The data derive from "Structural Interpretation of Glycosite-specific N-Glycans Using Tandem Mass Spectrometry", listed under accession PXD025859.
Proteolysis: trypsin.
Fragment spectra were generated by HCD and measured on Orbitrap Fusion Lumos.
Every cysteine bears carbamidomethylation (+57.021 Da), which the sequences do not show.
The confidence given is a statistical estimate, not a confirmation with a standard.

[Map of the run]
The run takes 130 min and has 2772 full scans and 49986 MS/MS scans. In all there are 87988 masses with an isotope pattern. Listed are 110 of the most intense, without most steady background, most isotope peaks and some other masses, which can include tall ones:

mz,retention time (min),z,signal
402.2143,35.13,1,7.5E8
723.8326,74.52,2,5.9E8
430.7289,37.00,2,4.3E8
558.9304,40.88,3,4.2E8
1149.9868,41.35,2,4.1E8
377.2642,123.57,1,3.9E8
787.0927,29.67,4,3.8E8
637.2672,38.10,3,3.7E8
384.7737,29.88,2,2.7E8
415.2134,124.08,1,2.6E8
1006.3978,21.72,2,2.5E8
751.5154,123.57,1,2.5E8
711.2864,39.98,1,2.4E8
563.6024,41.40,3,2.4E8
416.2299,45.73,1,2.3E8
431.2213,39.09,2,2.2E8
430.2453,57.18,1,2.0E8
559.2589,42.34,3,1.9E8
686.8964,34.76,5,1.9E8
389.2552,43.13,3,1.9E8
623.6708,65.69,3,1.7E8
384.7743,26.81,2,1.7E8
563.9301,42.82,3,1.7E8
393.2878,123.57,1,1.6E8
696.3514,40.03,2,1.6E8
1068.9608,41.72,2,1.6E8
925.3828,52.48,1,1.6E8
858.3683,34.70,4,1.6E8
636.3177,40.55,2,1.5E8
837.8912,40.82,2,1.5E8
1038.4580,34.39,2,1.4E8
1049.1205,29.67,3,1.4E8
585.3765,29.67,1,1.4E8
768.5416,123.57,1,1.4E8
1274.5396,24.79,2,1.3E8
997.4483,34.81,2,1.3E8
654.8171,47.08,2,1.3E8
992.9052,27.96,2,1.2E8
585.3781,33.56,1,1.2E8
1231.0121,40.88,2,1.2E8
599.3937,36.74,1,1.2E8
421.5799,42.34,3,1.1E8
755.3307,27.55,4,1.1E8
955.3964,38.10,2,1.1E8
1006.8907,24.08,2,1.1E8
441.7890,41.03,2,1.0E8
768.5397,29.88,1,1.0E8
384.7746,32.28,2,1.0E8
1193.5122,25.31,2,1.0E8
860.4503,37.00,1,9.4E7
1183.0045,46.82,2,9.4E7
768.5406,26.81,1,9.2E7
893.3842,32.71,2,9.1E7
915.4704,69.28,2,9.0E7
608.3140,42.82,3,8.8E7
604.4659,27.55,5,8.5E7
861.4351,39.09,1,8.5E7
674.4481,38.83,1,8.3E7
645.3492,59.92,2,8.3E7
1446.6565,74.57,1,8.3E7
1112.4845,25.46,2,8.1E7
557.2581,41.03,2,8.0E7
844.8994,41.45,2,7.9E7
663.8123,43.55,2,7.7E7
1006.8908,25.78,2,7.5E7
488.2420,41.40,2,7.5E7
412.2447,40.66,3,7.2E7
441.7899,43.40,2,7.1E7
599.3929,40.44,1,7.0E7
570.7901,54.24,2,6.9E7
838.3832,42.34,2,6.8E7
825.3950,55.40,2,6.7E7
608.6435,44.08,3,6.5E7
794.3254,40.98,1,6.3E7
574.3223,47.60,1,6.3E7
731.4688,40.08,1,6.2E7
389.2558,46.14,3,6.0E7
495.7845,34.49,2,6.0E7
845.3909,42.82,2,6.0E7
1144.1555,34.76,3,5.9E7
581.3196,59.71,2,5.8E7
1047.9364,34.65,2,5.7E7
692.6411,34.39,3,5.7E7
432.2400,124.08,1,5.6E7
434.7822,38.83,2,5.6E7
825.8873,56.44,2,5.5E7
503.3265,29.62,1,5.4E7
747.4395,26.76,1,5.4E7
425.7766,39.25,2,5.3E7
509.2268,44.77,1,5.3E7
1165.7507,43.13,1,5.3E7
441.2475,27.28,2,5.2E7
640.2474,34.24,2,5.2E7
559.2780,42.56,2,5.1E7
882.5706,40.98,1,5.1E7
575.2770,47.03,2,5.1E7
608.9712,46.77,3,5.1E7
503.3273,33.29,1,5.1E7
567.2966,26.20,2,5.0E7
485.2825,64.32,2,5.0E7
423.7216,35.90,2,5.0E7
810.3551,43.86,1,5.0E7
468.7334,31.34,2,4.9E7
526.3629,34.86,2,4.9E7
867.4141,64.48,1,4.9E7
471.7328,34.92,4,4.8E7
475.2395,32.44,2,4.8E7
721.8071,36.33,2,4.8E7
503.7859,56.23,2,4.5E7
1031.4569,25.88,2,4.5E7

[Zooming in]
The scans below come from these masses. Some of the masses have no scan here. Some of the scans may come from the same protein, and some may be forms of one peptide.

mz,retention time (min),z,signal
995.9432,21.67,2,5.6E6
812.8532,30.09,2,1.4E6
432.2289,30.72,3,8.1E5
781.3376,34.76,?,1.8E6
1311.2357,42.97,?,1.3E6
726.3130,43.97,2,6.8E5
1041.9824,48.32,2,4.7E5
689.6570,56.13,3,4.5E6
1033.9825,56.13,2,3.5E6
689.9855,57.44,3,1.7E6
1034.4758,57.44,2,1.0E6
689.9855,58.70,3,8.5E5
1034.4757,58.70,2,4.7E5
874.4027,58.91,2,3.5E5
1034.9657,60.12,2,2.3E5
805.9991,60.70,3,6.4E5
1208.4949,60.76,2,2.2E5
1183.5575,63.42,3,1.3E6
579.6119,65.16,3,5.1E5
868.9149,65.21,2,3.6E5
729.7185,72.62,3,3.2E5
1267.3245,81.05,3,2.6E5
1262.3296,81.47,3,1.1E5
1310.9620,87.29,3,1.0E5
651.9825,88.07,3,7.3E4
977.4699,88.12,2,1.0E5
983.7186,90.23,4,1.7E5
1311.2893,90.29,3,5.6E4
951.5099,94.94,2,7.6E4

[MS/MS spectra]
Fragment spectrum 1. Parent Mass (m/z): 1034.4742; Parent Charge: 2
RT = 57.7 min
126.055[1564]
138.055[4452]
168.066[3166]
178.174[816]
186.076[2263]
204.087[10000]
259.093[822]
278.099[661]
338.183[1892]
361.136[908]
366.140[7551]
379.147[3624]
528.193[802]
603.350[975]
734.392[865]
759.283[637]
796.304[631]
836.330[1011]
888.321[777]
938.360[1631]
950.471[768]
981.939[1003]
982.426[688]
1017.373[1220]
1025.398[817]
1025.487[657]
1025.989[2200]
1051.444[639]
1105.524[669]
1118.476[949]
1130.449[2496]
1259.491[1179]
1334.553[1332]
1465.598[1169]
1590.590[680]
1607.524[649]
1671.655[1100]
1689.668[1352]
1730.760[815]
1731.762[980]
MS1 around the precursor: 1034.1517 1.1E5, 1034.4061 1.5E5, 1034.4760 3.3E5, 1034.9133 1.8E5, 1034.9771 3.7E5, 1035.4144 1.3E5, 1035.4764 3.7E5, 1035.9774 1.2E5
Ion assignments: y2 at 338.183; y9 at 1118.476; y11 at 1334.553; y12 at 1465.598; b5 at 603.350; b6 at 734.392; b8 at 950.471; b15 at 1730.760; b15 M+1 at 1731.762
Shortlist: {"KFVEVMSEYNATQ[Deamidated]SDYR": 0.55, "KFVEVMSEYN[Deamidated]ATQSDYR": 0.20}
Protein: Syntaxin-1A (Stx1a, O35526), if the peptide is right

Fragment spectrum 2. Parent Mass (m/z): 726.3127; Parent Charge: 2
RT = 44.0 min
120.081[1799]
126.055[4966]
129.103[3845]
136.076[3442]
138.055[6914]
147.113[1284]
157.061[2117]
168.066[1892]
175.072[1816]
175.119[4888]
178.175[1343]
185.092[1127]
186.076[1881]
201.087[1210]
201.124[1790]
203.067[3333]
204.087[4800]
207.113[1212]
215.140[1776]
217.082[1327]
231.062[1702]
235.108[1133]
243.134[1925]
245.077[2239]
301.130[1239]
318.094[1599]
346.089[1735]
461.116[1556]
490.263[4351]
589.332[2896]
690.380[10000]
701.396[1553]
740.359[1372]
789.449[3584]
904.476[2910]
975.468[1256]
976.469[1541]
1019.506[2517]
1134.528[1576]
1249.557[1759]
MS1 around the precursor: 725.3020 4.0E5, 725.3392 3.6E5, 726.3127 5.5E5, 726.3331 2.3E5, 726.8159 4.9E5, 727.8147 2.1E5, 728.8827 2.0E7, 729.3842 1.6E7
Ion assignments: y1 at 175.119; y4 at 490.263; y5 at 589.332; y6 at 690.380; y7 at 789.449; y8 at 904.476; y9 at 1019.506; y10 at 1134.528; y11 at 1249.557; b2 at 203.067; b3 at 318.094; a2 at 175.072; int. VT at 201.124; int. DD at 231.062; int. DDD at 346.089; int. DDDD at 461.116
Shortlist: {"SDDDDDVTVTVDR": 0.99}
Protein: Syntaxin-1A (Stx1a, O35526)

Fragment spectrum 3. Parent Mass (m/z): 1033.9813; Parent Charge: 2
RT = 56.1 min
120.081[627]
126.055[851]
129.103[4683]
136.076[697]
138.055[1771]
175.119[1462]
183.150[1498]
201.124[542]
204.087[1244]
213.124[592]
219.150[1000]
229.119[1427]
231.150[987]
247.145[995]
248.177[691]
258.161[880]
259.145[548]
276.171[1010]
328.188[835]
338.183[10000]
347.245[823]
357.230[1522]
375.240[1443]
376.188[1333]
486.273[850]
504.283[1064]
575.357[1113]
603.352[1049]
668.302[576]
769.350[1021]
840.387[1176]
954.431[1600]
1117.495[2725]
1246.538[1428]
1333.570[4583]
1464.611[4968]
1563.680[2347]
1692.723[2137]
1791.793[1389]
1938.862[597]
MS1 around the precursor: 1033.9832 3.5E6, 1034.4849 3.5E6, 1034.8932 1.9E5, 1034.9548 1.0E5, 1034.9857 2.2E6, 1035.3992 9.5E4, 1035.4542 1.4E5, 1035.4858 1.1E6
Ion assignments: y1 at 175.119; y2 at 338.183; y5 at 668.302; y6 at 769.350; y7 at 840.387; y8 at 954.431; y9 at 1117.495; y10 at 1246.538; y11 at 1333.570; y12 at 1464.611; y13 at 1563.680; y14 at 1692.723; y15 at 1791.793; y16 at 1938.862; b2 at 276.171; b3 at 375.240; b4 at 504.283; b5 at 603.352; b2-H2O at 258.161; b2-NH3 at 259.145; b3-H2O at 357.230; b4-H2O at 486.273; a2 at 248.177; a3 at 347.245; a5 at 575.357; int. VE-CO at 201.124; int. FV-CO at 219.150; int. VE at 229.119; int. FV at 247.145; int. VEV at 328.188; int. FVE at 376.188; imm(F) at 120.081; imm(Y) at 136.076
Shortlist: {"KFVEVMSEYNATQSDYR": 0.99}
Protein: Syntaxin-1A (Stx1a, O35526)

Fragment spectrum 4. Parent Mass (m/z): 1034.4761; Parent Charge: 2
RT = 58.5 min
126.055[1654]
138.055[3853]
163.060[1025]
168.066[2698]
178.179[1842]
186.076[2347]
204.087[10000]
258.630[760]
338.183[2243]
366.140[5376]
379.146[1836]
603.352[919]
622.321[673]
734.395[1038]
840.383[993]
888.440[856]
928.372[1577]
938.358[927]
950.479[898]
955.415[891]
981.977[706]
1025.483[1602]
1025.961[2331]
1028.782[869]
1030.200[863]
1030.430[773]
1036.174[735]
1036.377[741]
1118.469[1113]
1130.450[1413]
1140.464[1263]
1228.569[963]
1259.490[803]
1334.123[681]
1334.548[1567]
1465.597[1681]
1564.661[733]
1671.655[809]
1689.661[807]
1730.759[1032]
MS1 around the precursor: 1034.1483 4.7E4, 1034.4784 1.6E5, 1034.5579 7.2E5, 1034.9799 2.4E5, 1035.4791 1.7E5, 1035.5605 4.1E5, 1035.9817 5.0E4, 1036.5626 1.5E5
Relative to scan 3, this peptide measures about 0.99 Da heavier. The peaks in common include scan 3's b5, y2 and y7. Shifted by that mass: scan 3's y8 to 955.415, y9 to 1118.469, y11 to 1334.548, y12 to 1465.597, y13 to 1564.661.
Ion assignments: y2 at 338.183; y7 at 840.383; y8 at 955.415; y9 at 1118.469; y11 at 1334.548; y12 at 1465.597; y13 at 1564.661; b5 at 603.352; b6 at 734.395; b8 at 950.479; b10 at 1228.569; b15 at 1730.759; parent-H2O 2+ at 1025.483; parent-NH3 2+ at 1025.961
Shortlist: {"KFVEVMSEYN[Deamidated]ATQSDYR": 0.90}
Protein: Syntaxin-1A (Stx1a, O35526)

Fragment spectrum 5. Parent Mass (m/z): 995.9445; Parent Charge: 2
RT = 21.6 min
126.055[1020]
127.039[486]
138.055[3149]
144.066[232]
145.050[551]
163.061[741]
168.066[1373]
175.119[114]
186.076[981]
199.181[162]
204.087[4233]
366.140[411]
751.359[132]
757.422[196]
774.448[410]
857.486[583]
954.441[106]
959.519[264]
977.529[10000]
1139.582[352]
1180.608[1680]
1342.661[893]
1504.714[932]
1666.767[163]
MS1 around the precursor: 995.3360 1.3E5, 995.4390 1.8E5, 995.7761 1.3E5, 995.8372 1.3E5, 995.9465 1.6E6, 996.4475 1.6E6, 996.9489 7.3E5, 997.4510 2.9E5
Ion assignments: nothing assigned
Shortlist: no peptide assigned

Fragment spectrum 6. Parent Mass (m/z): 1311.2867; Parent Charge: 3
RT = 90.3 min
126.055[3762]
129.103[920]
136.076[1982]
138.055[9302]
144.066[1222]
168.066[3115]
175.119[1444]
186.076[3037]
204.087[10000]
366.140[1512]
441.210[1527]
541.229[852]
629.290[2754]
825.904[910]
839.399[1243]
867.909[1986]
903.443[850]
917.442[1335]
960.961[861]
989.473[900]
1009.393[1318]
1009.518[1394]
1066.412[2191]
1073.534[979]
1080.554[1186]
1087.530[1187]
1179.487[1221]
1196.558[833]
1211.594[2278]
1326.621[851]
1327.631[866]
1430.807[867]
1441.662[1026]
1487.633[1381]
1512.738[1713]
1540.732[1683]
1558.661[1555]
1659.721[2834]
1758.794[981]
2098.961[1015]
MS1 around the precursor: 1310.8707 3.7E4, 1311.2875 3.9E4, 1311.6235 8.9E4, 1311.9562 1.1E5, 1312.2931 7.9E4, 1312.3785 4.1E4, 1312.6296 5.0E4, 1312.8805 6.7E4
Ion assignments: nothing assigned
Shortlist: no peptide assigned

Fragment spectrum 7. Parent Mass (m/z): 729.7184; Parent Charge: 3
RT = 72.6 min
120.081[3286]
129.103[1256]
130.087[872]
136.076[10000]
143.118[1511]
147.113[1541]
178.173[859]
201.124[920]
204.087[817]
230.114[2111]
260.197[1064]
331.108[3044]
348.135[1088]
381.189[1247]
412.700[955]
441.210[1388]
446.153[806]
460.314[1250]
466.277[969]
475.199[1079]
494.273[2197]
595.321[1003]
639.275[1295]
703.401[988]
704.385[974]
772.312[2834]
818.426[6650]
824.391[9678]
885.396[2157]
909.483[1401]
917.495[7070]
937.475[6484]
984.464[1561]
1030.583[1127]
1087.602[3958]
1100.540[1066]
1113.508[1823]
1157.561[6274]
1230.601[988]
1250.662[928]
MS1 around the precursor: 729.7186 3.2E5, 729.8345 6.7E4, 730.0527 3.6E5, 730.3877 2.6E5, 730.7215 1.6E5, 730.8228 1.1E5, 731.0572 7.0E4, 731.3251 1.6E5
Ion assignments: y1 at 147.113; y2 at 260.197; y4 at 460.314; y6 at 704.385; y7 at 818.426; y8 at 917.495; y9 at 1030.583; y10 at 1087.602; y11 at 1250.662; b4 at 381.189; b5 at 494.273; b6 at 595.321; b9 at 824.391; b9 2+ at 412.700; b10 at 937.475; b11 at 1100.540; b12 at 1157.561; y1-NH3 at 130.087; a2 at 129.103; a5 at 466.277; a10 at 909.483; int. SL at 201.124; int. NEN[Deamidated]S at 446.153; imm(Y) at 136.076
Shortlist: {"VGSHITGGDIYGIVNEN[Deamidated]SLIK": 0.55, "VGSHITGGDIYGIVN[Deamidated]ENSLIK": 0.45}
Protein: V-type proton ATPase catalytic subunit A (Atp6v1a, P50516)

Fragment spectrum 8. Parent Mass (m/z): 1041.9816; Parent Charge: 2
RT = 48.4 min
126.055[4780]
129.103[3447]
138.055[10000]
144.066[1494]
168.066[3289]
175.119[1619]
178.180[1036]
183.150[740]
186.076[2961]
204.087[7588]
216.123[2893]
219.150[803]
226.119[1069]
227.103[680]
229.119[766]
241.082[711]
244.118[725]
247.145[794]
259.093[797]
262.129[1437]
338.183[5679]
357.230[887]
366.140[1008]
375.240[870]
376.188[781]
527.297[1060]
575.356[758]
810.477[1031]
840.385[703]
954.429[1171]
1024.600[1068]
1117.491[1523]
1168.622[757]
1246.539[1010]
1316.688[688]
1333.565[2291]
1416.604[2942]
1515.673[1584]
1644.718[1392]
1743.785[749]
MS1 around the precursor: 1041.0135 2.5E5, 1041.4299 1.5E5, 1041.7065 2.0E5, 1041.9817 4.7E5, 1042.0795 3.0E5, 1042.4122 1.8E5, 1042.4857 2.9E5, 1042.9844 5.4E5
Compared with scan 3, the neutral mass is about 16.00 Da heavier. The peaks in common include scan 3's b3, y1, y2, y7, y8, y9, y10 and y11.
Ion assignments: y1 at 175.119; y2 at 338.183; y7 at 840.385; y8 at 954.429; y9 at 1117.491; y10 at 1246.539; y11 at 1333.565; b3 at 375.240; y12-CH4SO at 1416.604; y13-CH4SO at 1515.673; y14-CH4SO at 1644.718; y15-CH4SO at 1743.785; b3-H2O at 357.230; int. FVE at 376.188
Shortlist: {"KFVEVM[Oxidation]SEYNATQSDYR": 0.99}
Protein: Syntaxin-1A (Stx1a, O35526)

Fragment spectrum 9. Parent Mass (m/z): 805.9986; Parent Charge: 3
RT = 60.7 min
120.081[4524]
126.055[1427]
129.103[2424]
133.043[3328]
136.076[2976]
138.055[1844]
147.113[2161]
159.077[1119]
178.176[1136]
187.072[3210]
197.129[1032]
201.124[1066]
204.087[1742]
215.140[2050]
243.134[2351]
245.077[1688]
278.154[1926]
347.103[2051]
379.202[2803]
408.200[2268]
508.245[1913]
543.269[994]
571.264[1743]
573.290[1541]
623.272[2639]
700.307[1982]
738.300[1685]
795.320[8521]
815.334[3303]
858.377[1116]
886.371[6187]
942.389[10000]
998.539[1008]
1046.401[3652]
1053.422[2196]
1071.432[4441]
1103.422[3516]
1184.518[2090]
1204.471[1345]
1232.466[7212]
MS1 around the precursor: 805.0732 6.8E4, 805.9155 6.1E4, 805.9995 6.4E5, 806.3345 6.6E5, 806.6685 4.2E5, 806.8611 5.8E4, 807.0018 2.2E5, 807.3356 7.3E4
Ion assignments: y1 at 147.113; y2 at 278.154; y3 at 379.202; y4 at 508.245; y5 at 623.272; y6 at 738.300; y7 at 795.320; y8 at 942.389; y9 at 1071.432; y10 at 1184.518; b5 at 408.200; b6 at 571.264; b7 at 700.307; b8 at 815.334; b9 at 886.371; b10 at 1046.401; b11 at 1103.422; b12 at 1232.466; y1-H2O at 129.103; y9-H2O at 1053.422; a6 at 543.269; a9 at 858.377; a12 at 1204.471; int. DA-CO at 159.077; int. DA at 187.072; int. EL-CO at 215.140; int. EL at 243.134; int. ED at 245.077; int. DAC at 347.103; imm(F) at 120.081; imm(C(cam)) at 133.043; imm(Y) at 136.076
Shortlist: {"GGGVHYEDACGELEFGDDETMK": 0.99}
Protein: Sodium/calcium exchanger 2 (Slc8a2, Q8K596)

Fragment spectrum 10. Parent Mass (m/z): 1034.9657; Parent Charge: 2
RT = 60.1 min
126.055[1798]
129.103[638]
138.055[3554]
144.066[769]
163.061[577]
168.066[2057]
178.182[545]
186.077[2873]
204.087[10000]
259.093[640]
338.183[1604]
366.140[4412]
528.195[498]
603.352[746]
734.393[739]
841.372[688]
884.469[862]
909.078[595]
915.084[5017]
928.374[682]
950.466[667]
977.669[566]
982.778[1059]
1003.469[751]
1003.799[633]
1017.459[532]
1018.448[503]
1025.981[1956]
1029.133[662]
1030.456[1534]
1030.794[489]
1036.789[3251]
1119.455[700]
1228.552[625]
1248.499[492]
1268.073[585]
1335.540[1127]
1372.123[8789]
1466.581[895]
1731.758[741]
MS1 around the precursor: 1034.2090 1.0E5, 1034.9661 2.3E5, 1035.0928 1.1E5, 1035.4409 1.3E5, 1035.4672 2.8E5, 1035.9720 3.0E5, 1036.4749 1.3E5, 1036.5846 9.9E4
Against scan 4, the neutral mass is about 0.98 Da heavier. The peaks in common include scan 4's b5, b6, b8, b10 and y2. Shifted by that mass: that scan's b15 to 1731.758, y7 to 841.372, y9 to 1119.455, y11 to 1335.540, y12 to 1466.581.
Ion assignments: y2 at 338.183; y7 at 841.372; y9 at 1119.455; y10 at 1248.499; y11 at 1335.540; y12 at 1466.581; b5 at 603.352; b6 at 734.393; b8 at 950.466; b10 at 1228.552; b15 at 1731.758
Shortlist: {"KFVEVMSEYN[Deamidated]ATQ[Deamidated]SDYR": 0.90}
Protein: Syntaxin-1A (Stx1a, O35526)

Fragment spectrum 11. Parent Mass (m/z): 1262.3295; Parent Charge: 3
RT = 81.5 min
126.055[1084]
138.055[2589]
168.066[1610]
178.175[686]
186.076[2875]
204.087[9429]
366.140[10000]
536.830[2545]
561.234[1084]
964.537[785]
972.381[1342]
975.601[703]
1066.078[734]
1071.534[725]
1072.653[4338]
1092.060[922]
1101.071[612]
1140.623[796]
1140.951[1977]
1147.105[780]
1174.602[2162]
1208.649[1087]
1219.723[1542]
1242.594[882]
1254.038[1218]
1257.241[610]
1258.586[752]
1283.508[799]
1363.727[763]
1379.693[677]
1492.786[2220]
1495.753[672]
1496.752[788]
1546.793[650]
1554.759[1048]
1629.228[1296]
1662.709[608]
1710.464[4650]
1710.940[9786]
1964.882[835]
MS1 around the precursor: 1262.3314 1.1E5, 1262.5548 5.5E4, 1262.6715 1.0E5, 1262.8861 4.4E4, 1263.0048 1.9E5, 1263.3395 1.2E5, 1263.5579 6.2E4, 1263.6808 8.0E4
Ion assignments: nothing assigned
Shortlist: unknown

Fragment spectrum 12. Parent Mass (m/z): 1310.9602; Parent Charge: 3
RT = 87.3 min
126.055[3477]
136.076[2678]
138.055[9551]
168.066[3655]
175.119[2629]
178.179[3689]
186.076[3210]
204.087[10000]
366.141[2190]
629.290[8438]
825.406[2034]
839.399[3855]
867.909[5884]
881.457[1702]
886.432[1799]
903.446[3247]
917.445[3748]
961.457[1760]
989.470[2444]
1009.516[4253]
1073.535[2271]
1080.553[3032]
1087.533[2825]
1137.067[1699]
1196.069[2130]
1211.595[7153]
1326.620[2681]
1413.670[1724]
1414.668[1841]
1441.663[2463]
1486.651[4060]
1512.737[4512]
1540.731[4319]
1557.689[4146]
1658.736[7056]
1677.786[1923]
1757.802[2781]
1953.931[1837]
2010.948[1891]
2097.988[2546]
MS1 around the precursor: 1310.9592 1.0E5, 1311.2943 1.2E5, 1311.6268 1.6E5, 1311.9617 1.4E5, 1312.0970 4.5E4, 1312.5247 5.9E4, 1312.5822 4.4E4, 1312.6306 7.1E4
Ion assignments: y1 at 175.119; y7 at 881.457; y9 at 1009.516; y10 at 1080.553; y11 at 1211.595; y12 at 1326.620; y13 at 1486.651; y14 at 1557.689; y15 at 1658.736; y16 at 1757.802; y18 at 1953.931; y19 at 2010.948; y20 at 2097.988; y23 2+ at 1196.069; b5 at 629.290; b7 at 886.432; b12 at 1441.663; b13 at 1540.731; b14 at 1677.786; b14 2+ at 839.399; b15 2+ at 867.909; b16 2+ at 917.445; b18 2+ at 989.470; b20 2+ at 1087.533; b21 2+ at 1137.067; a12 at 1413.670; a13 at 1512.737; imm(Y) at 136.076; a12 M+1 at 1414.668
Shortlist: {"IRDEDKESTFGYVHGVSGPVVTACDMAGAAMYELVR": 0.99}
Protein: V-type proton ATPase catalytic subunit A (Atp6v1a, P50516)

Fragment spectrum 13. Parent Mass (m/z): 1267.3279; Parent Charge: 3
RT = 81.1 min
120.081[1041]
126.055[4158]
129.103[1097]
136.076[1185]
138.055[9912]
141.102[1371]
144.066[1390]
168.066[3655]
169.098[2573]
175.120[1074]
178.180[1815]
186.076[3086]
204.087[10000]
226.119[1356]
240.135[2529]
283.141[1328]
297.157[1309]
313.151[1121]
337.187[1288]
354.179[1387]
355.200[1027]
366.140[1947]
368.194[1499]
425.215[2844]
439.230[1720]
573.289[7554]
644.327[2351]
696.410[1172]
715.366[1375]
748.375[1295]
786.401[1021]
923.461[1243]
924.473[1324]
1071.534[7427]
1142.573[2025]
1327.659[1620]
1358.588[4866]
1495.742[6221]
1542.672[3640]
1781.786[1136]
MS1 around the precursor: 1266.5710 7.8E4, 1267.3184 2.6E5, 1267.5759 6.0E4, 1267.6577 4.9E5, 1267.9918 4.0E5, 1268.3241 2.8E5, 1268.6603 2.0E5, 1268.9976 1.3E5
Ion assignments: y5 2+ at 283.141; b2 at 169.098; b13 at 1495.742; b13 2+ at 748.375; y1-H2O at 129.103; a2 at 141.102; imm(F) at 120.081
Shortlist: {"APEPKPEFHVHEPGKLQFEVQKVDRPVDTSETK via the M+1 peak": 0.30, "SHGGPALSREGSGRWGTGSSILSALQDLFSVTWLNR": 0.20}
Protein: Titin (Ttn, A2ASS6), if the peptide is right

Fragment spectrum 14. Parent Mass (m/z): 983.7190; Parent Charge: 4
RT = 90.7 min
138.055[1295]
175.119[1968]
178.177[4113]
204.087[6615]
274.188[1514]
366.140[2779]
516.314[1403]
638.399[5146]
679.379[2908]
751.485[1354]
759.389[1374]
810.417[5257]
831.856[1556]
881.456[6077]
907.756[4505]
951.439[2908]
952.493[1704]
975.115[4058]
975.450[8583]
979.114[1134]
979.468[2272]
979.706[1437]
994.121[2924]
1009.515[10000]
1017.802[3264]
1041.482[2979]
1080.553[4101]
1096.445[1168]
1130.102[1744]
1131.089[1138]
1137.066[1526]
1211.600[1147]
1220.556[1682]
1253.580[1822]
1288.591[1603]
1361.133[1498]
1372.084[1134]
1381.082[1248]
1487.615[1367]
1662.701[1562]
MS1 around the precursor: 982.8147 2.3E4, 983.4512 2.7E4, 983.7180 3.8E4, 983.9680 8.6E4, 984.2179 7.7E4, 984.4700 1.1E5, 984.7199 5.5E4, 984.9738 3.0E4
Ion assignments: y1 at 175.119; y2 at 274.188; y4 at 516.314; y5 at 679.379; y6 at 810.417; y7 at 881.456; y8 at 952.493; y9 at 1009.515; y10 at 1080.553; y11 at 1211.600; b21 2+ at 1137.066
Shortlist: {"IRDEDKESTFGYVHGVSGPVVTACDMAGAAMYELVR via the M+1 peak": 0.25, "IR[Deamidated]DEDKESTFGYVHGVSGPVVTACDMAGAAMYELVR": 0.05}
Protein: V-type proton ATPase catalytic subunit A (Atp6v1a, P50516), if the peptide is right

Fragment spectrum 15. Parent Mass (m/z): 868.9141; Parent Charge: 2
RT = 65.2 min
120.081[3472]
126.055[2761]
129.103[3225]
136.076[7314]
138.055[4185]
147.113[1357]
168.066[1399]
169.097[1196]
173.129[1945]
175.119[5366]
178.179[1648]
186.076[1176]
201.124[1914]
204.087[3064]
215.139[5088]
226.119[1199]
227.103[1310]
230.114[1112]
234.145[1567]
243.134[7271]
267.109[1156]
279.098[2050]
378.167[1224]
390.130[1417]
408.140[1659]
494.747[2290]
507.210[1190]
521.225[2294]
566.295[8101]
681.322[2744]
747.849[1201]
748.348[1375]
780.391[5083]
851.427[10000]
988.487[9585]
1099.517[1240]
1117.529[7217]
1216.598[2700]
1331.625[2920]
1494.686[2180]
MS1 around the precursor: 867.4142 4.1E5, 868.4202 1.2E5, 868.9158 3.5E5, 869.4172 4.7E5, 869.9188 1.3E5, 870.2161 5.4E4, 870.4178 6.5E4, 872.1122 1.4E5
Ion assignments: y1 at 175.119; y4 at 566.295; y5 at 681.322; y6 at 780.391; y7 at 851.427; y8 at 988.487; y8 2+ at 494.747; y9 at 1117.529; y10 at 1216.598; y11 at 1331.625; y12 at 1494.686; y12 2+ at 747.849; b2 at 243.134; b4 at 521.225; y9-H2O at 1099.517; a2 at 215.139; int. EH at 267.109; int. YN[Deamidated] at 279.098; int. YN[Deamidated]V at 378.167; int. EYN[Deamidated]-H2O at 390.130; int. EYN[Deamidated] at 408.140; int. EYN[Deamidated]V at 507.210; imm(Y) at 136.076; y12 2+ M+1 at 748.348
Shortlist: {"IEYN[Deamidated]VEHAVDYVER": 0.99}
Protein: Syntaxin-1A (Stx1a, O35526)

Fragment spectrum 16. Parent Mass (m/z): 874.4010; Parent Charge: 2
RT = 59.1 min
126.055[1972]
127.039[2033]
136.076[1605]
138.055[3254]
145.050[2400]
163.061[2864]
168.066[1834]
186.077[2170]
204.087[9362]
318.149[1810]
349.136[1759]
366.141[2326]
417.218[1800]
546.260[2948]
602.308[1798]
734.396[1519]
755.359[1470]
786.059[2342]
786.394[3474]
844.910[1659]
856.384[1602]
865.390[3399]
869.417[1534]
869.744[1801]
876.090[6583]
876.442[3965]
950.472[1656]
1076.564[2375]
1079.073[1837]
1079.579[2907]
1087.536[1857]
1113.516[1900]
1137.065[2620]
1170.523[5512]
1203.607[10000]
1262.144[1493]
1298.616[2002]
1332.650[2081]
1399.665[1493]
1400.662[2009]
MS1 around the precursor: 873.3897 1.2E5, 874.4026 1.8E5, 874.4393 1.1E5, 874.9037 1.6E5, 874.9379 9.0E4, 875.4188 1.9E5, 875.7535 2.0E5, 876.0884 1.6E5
Ion assignments: y3 at 349.136; b6 at 734.396; b8 at 950.472; b11 at 1298.616; b12 at 1399.665; b13-H2O 2+ at 755.359; parent-H2O 2+ at 865.390; imm(Y) at 136.076; b12 M+1 at 1400.662
Shortlist: {"KFVEVMSEYNATQSD": 0.80}
Protein: Syntaxin-1A (Stx1a, O35526), if the peptide is right

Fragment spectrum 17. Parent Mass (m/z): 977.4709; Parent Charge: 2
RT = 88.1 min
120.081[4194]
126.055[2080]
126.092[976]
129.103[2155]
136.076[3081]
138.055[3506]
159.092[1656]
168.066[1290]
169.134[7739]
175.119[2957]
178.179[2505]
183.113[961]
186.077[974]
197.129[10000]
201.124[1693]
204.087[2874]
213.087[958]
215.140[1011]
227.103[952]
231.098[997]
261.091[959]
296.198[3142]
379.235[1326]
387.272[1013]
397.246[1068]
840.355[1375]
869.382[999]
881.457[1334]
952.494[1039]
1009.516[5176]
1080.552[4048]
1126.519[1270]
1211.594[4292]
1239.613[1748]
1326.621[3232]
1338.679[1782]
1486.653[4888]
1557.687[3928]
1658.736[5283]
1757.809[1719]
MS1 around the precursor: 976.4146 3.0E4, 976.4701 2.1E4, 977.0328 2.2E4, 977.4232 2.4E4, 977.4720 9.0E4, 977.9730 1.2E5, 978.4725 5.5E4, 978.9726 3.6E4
Against scan 12, the neutral mass is about 1976.93 Da lighter. Recurring here: scan 12's y9, y10, y11, y12, y13, y14, y15 and y16.
Ion assignments: y1 at 175.119; y3 at 387.272; y7 at 881.457; y8 at 952.494; y9 at 1009.516; y10 at 1080.552; y11 at 1211.594; y12 at 1326.621; y13 at 1486.653; y14 at 1557.687; y15 at 1658.736; y16 at 1757.809; b2 at 197.129; b3 at 296.198; b4 at 397.246; b4-H2O at 379.235; a2 at 169.134; int. VT-H2O at 183.113; int. VT at 201.124; imm(Y) at 136.076
Shortlist: {"PVVTACDMAGAAMYELVR": 0.99}
Protein: V-type proton ATPase catalytic subunit A (Atp6v1a, P50516)

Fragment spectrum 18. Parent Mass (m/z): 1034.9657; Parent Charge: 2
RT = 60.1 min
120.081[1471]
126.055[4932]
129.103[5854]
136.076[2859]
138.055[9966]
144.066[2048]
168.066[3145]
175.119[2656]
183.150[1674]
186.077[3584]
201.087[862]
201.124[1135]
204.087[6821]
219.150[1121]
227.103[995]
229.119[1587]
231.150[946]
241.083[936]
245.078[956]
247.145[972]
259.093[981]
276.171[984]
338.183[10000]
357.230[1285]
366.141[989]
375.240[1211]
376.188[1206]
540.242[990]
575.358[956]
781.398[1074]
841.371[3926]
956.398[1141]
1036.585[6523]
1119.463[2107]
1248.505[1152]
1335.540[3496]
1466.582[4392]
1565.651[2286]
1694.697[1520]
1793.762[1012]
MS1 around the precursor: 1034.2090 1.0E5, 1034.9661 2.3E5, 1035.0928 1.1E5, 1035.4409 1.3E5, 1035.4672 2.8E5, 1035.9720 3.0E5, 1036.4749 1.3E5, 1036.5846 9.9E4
The same precursor as scan 10 and at about the same time. The peaks in common include scan 10's y2, y7, y9, y10, y11 and y12.
Ion assignments: y1 at 175.119; y2 at 338.183; y4 at 540.242; y7 at 841.371; y8 at 956.398; y9 at 1119.463; y10 at 1248.505; y11 at 1335.540; y12 at 1466.582; y13 at 1565.651; y14 at 1694.697; y15 at 1793.762; b2 at 276.171; b3 at 375.240; b3-H2O at 357.230; int. VE-CO at 201.124; int. FV-CO at 219.150; int. VE at 229.119; int. FV at 247.145; int. FVE at 376.188; imm(F) at 120.081; imm(Y) at 136.076
Shortlist: {"KFVEVMSEYN[Deamidated]ATQ[Deamidated]SDYR": 0.99}
Protein: Syntaxin-1A (Stx1a, O35526)

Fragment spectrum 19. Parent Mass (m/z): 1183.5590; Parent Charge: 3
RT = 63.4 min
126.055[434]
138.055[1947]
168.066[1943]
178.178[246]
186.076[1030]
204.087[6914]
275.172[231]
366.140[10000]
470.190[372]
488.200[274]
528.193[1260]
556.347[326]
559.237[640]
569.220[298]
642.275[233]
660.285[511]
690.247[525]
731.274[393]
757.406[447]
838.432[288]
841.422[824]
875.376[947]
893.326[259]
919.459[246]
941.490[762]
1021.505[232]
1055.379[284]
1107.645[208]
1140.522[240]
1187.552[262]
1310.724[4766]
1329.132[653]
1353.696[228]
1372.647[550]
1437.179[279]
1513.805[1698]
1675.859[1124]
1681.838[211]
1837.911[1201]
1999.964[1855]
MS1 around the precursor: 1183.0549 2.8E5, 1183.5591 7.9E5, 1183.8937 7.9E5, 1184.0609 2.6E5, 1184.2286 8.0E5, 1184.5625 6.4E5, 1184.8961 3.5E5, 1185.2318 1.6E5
Ion assignments: y17 2+ at 875.376; b10 at 1187.552
Shortlist: {"MSRSSGRVYYFNHITNASQ[Deamidated]WERPSGNSSSGGK": 0.15, "MSRSSGRVYYFNHITNASQWERPSGNSSSGGK via the M+1 peak": 0.05, "MSRSSGRVYYFN[Deamidated]HITNASQWERPSGNSSSGGK": 0.05, "MSRSSGRVYYFNHITN[Deamidated]ASQWERPSGNSSSGGK": 0.05}
Protein: Peptidyl-prolyl cis-trans isomerase NIMA-interacting 1 (PIN1, Q13526, Homo sapiens), if the peptide is right

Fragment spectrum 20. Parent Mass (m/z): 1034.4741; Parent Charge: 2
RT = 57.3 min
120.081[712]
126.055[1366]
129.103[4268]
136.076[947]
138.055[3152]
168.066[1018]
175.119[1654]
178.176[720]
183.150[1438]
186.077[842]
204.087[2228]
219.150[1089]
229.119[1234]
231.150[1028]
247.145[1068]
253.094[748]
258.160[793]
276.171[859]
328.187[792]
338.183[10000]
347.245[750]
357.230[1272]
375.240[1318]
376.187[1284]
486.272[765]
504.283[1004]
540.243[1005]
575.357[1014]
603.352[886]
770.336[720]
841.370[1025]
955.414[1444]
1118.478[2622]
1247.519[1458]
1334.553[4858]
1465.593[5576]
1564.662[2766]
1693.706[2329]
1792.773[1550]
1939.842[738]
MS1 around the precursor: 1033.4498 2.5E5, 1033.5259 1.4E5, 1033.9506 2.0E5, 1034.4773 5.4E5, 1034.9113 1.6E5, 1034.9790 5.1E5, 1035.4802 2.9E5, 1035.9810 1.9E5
The same precursor as scan 4. A modification may sit on another residue here, which would move the fragments between the two sites. Recurring here: that scan's b5, y2, y8, y9, y11, y12 and y13.
Ion assignments: y1 at 175.119; y2 at 338.183; y4 at 540.243; y6 at 770.336; y7 at 841.370; y8 at 955.414; y9 at 1118.478; y10 at 1247.519; y11 at 1334.553; y12 at 1465.593; y13 at 1564.662; y14 at 1693.706; y15 at 1792.773; y16 at 1939.842; b2 at 276.171; b3 at 375.240; b4 at 504.283; b5 at 603.352; b2-H2O at 258.160; b3-H2O at 357.230; b4-H2O at 486.272; a3 at 347.245; a5 at 575.357; int. FV-CO at 219.150; int. VE at 229.119; int. FV at 247.145; int. VEV at 328.187; int. FVE at 376.187; imm(F) at 120.081; imm(Y) at 136.076
Shortlist: {"KFVEVMSEYNATQ[Deamidated]SDYR": 0.98}
Protein: Syntaxin-1A (Stx1a, O35526)

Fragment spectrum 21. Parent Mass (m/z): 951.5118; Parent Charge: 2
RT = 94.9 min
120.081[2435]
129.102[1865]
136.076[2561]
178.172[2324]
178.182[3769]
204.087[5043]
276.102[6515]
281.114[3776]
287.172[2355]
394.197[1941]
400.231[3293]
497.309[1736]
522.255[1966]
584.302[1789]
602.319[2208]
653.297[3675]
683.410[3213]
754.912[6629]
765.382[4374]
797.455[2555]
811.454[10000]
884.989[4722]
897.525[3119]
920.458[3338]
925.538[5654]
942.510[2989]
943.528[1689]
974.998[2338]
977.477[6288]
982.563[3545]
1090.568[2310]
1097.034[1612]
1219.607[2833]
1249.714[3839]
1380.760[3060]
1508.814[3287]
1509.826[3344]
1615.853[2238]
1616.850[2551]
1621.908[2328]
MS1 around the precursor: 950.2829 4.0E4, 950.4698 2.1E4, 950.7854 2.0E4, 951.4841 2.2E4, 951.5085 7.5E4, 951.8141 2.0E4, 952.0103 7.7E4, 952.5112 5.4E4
Ion assignments: y2 at 281.114; y3 at 394.197; y5 at 522.255; y6 at 653.297; y9 at 920.458; y10 at 977.477; y11 at 1090.568; y12 at 1219.607; y16 at 1615.853; b3 at 287.172; b5 at 497.309; b7 at 683.410; b9 at 925.538; b10 at 982.563; b13 at 1249.714; b14 at 1380.760; b16 at 1508.814; b16 2+ at 754.912; b17 at 1621.908; b17 2+ at 811.454; b18 2+ at 884.989; parent-H2O 2+ at 942.510; imm(F) at 120.081; b16 M+1 at 1509.826; y16 M+1 at 1616.850
Shortlist: {"TGKPLSVELGPGIMGAIFD": 0.99}
Protein: V-type proton ATPase catalytic subunit A (Atp6v1a, P50516)

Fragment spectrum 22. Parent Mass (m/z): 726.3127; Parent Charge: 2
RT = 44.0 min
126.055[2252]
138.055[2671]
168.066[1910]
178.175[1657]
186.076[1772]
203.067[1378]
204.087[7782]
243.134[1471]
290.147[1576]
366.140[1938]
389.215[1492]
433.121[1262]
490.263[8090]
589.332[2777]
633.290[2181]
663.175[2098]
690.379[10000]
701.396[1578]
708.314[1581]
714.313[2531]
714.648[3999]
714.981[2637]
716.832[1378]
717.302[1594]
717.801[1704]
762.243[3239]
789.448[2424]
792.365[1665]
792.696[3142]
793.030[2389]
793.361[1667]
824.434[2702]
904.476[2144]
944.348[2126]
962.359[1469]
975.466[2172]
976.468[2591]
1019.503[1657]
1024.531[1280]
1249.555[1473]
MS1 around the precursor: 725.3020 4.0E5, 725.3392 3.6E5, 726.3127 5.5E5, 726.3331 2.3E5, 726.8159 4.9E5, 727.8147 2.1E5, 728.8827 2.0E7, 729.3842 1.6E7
The same precursor as scan 2 and at about the same time. Recurring here: scan 2's b2, y4, y5, y6, y7, y8, y9 and y11.
Ion assignments: y2 at 290.147; y3 at 389.215; y4 at 490.263; y5 at 589.332; y6 at 690.379; y7 at 789.448; y8 at 904.476; y9 at 1019.503; y11 at 1249.555; b2 at 203.067; b4 at 433.121; b6 at 663.175; b7 at 762.243; b9 at 962.359; b9-H2O at 944.348; parent-H2O 2+ at 717.302; parent-NH3 2+ at 717.801
Shortlist: {"SDDDDDVTVTVDR": 0.99}
Protein: Syntaxin-1A (Stx1a, O35526)

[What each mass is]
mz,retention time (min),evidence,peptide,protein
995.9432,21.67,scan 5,unknown,-
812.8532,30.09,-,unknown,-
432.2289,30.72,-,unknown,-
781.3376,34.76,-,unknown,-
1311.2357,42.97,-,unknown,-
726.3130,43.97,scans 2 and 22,SDDDDDVTVTVDR,Stx1a
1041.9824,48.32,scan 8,KFVEVM[Oxidation]SEYNATQSDYR,Stx1a
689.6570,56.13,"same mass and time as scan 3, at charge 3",KFVEVMSEYNATQSDYR,Stx1a
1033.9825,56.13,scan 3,KFVEVMSEYNATQSDYR,Stx1a
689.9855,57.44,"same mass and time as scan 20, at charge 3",KFVEVMSEYNATQ[Deamidated]SDYR,Stx1a
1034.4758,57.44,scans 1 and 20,KFVEVMSEYNATQ[Deamidated]SDYR,Stx1a
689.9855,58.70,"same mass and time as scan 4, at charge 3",KFVEVMSEYN[Deamidated]ATQSDYR,Stx1a
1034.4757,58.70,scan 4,KFVEVMSEYN[Deamidated]ATQSDYR,Stx1a
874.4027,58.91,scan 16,KFVEVMSEYNATQSD (uncertain),"Stx1a, if the peptide is right"
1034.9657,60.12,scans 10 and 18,KFVEVMSEYN[Deamidated]ATQ[Deamidated]SDYR,Stx1a
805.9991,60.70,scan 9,GGGVHYEDACGELEFGDDETMK,Slc8a2
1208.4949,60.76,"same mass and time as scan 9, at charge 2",GGGVHYEDACGELEFGDDETMK,Slc8a2
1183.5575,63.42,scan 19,MSRSSGRVYYFNHITNASQ[Deamidated]WERPSGNSSSGGK (only a guess),"PIN1, if the peptide is right"
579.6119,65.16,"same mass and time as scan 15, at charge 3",IEYN[Deamidated]VEHAVDYVER,Stx1a
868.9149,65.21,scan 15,IEYN[Deamidated]VEHAVDYVER,Stx1a
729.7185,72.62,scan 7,VGSHITGGDIYGIVNEN[Deamidated]SLIK (site uncertain),Atp6v1a
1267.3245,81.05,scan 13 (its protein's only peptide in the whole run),APEPKPEFHVHEPGKLQFEVQKVDRPVDTSETK via the M+1 peak (only a guess),"Ttn, if the peptide is right (rests on one peptide)"
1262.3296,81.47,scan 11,unknown,-
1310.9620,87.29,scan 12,IRDEDKESTFGYVHGVSGPVVTACDMAGAAMYELVR,Atp6v1a
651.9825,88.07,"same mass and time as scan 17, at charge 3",PVVTACDMAGAAMYELVR,Atp6v1a
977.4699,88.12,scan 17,PVVTACDMAGAAMYELVR,Atp6v1a
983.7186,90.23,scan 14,IRDEDKESTFGYVHGVSGPVVTACDMAGAAMYELVR via the M+1 peak (only a guess),"Atp6v1a, if the peptide is right"
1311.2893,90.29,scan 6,unknown,-
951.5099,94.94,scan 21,TGKPLSVELGPGIMGAIFD,Atp6v1a

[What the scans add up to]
- Scans 2, 3, 4, 8, 10, 15, 18, 20 and 22: 3 peptides of Syntaxin-1A (Stx1a, O35526). These scans cover residues 14-26, 126-142 and 233-246 of its 288 residues. Scans 1 and 16 may belong here too.
- Scans 7, 12, 17 and 21: 4 peptides of V-type proton ATPase catalytic subunit A (Atp6v1a, P50516). These scans cover residues 9-44, 82-100 and 143-163 of its 617 residues. Scan 14 may belong here too.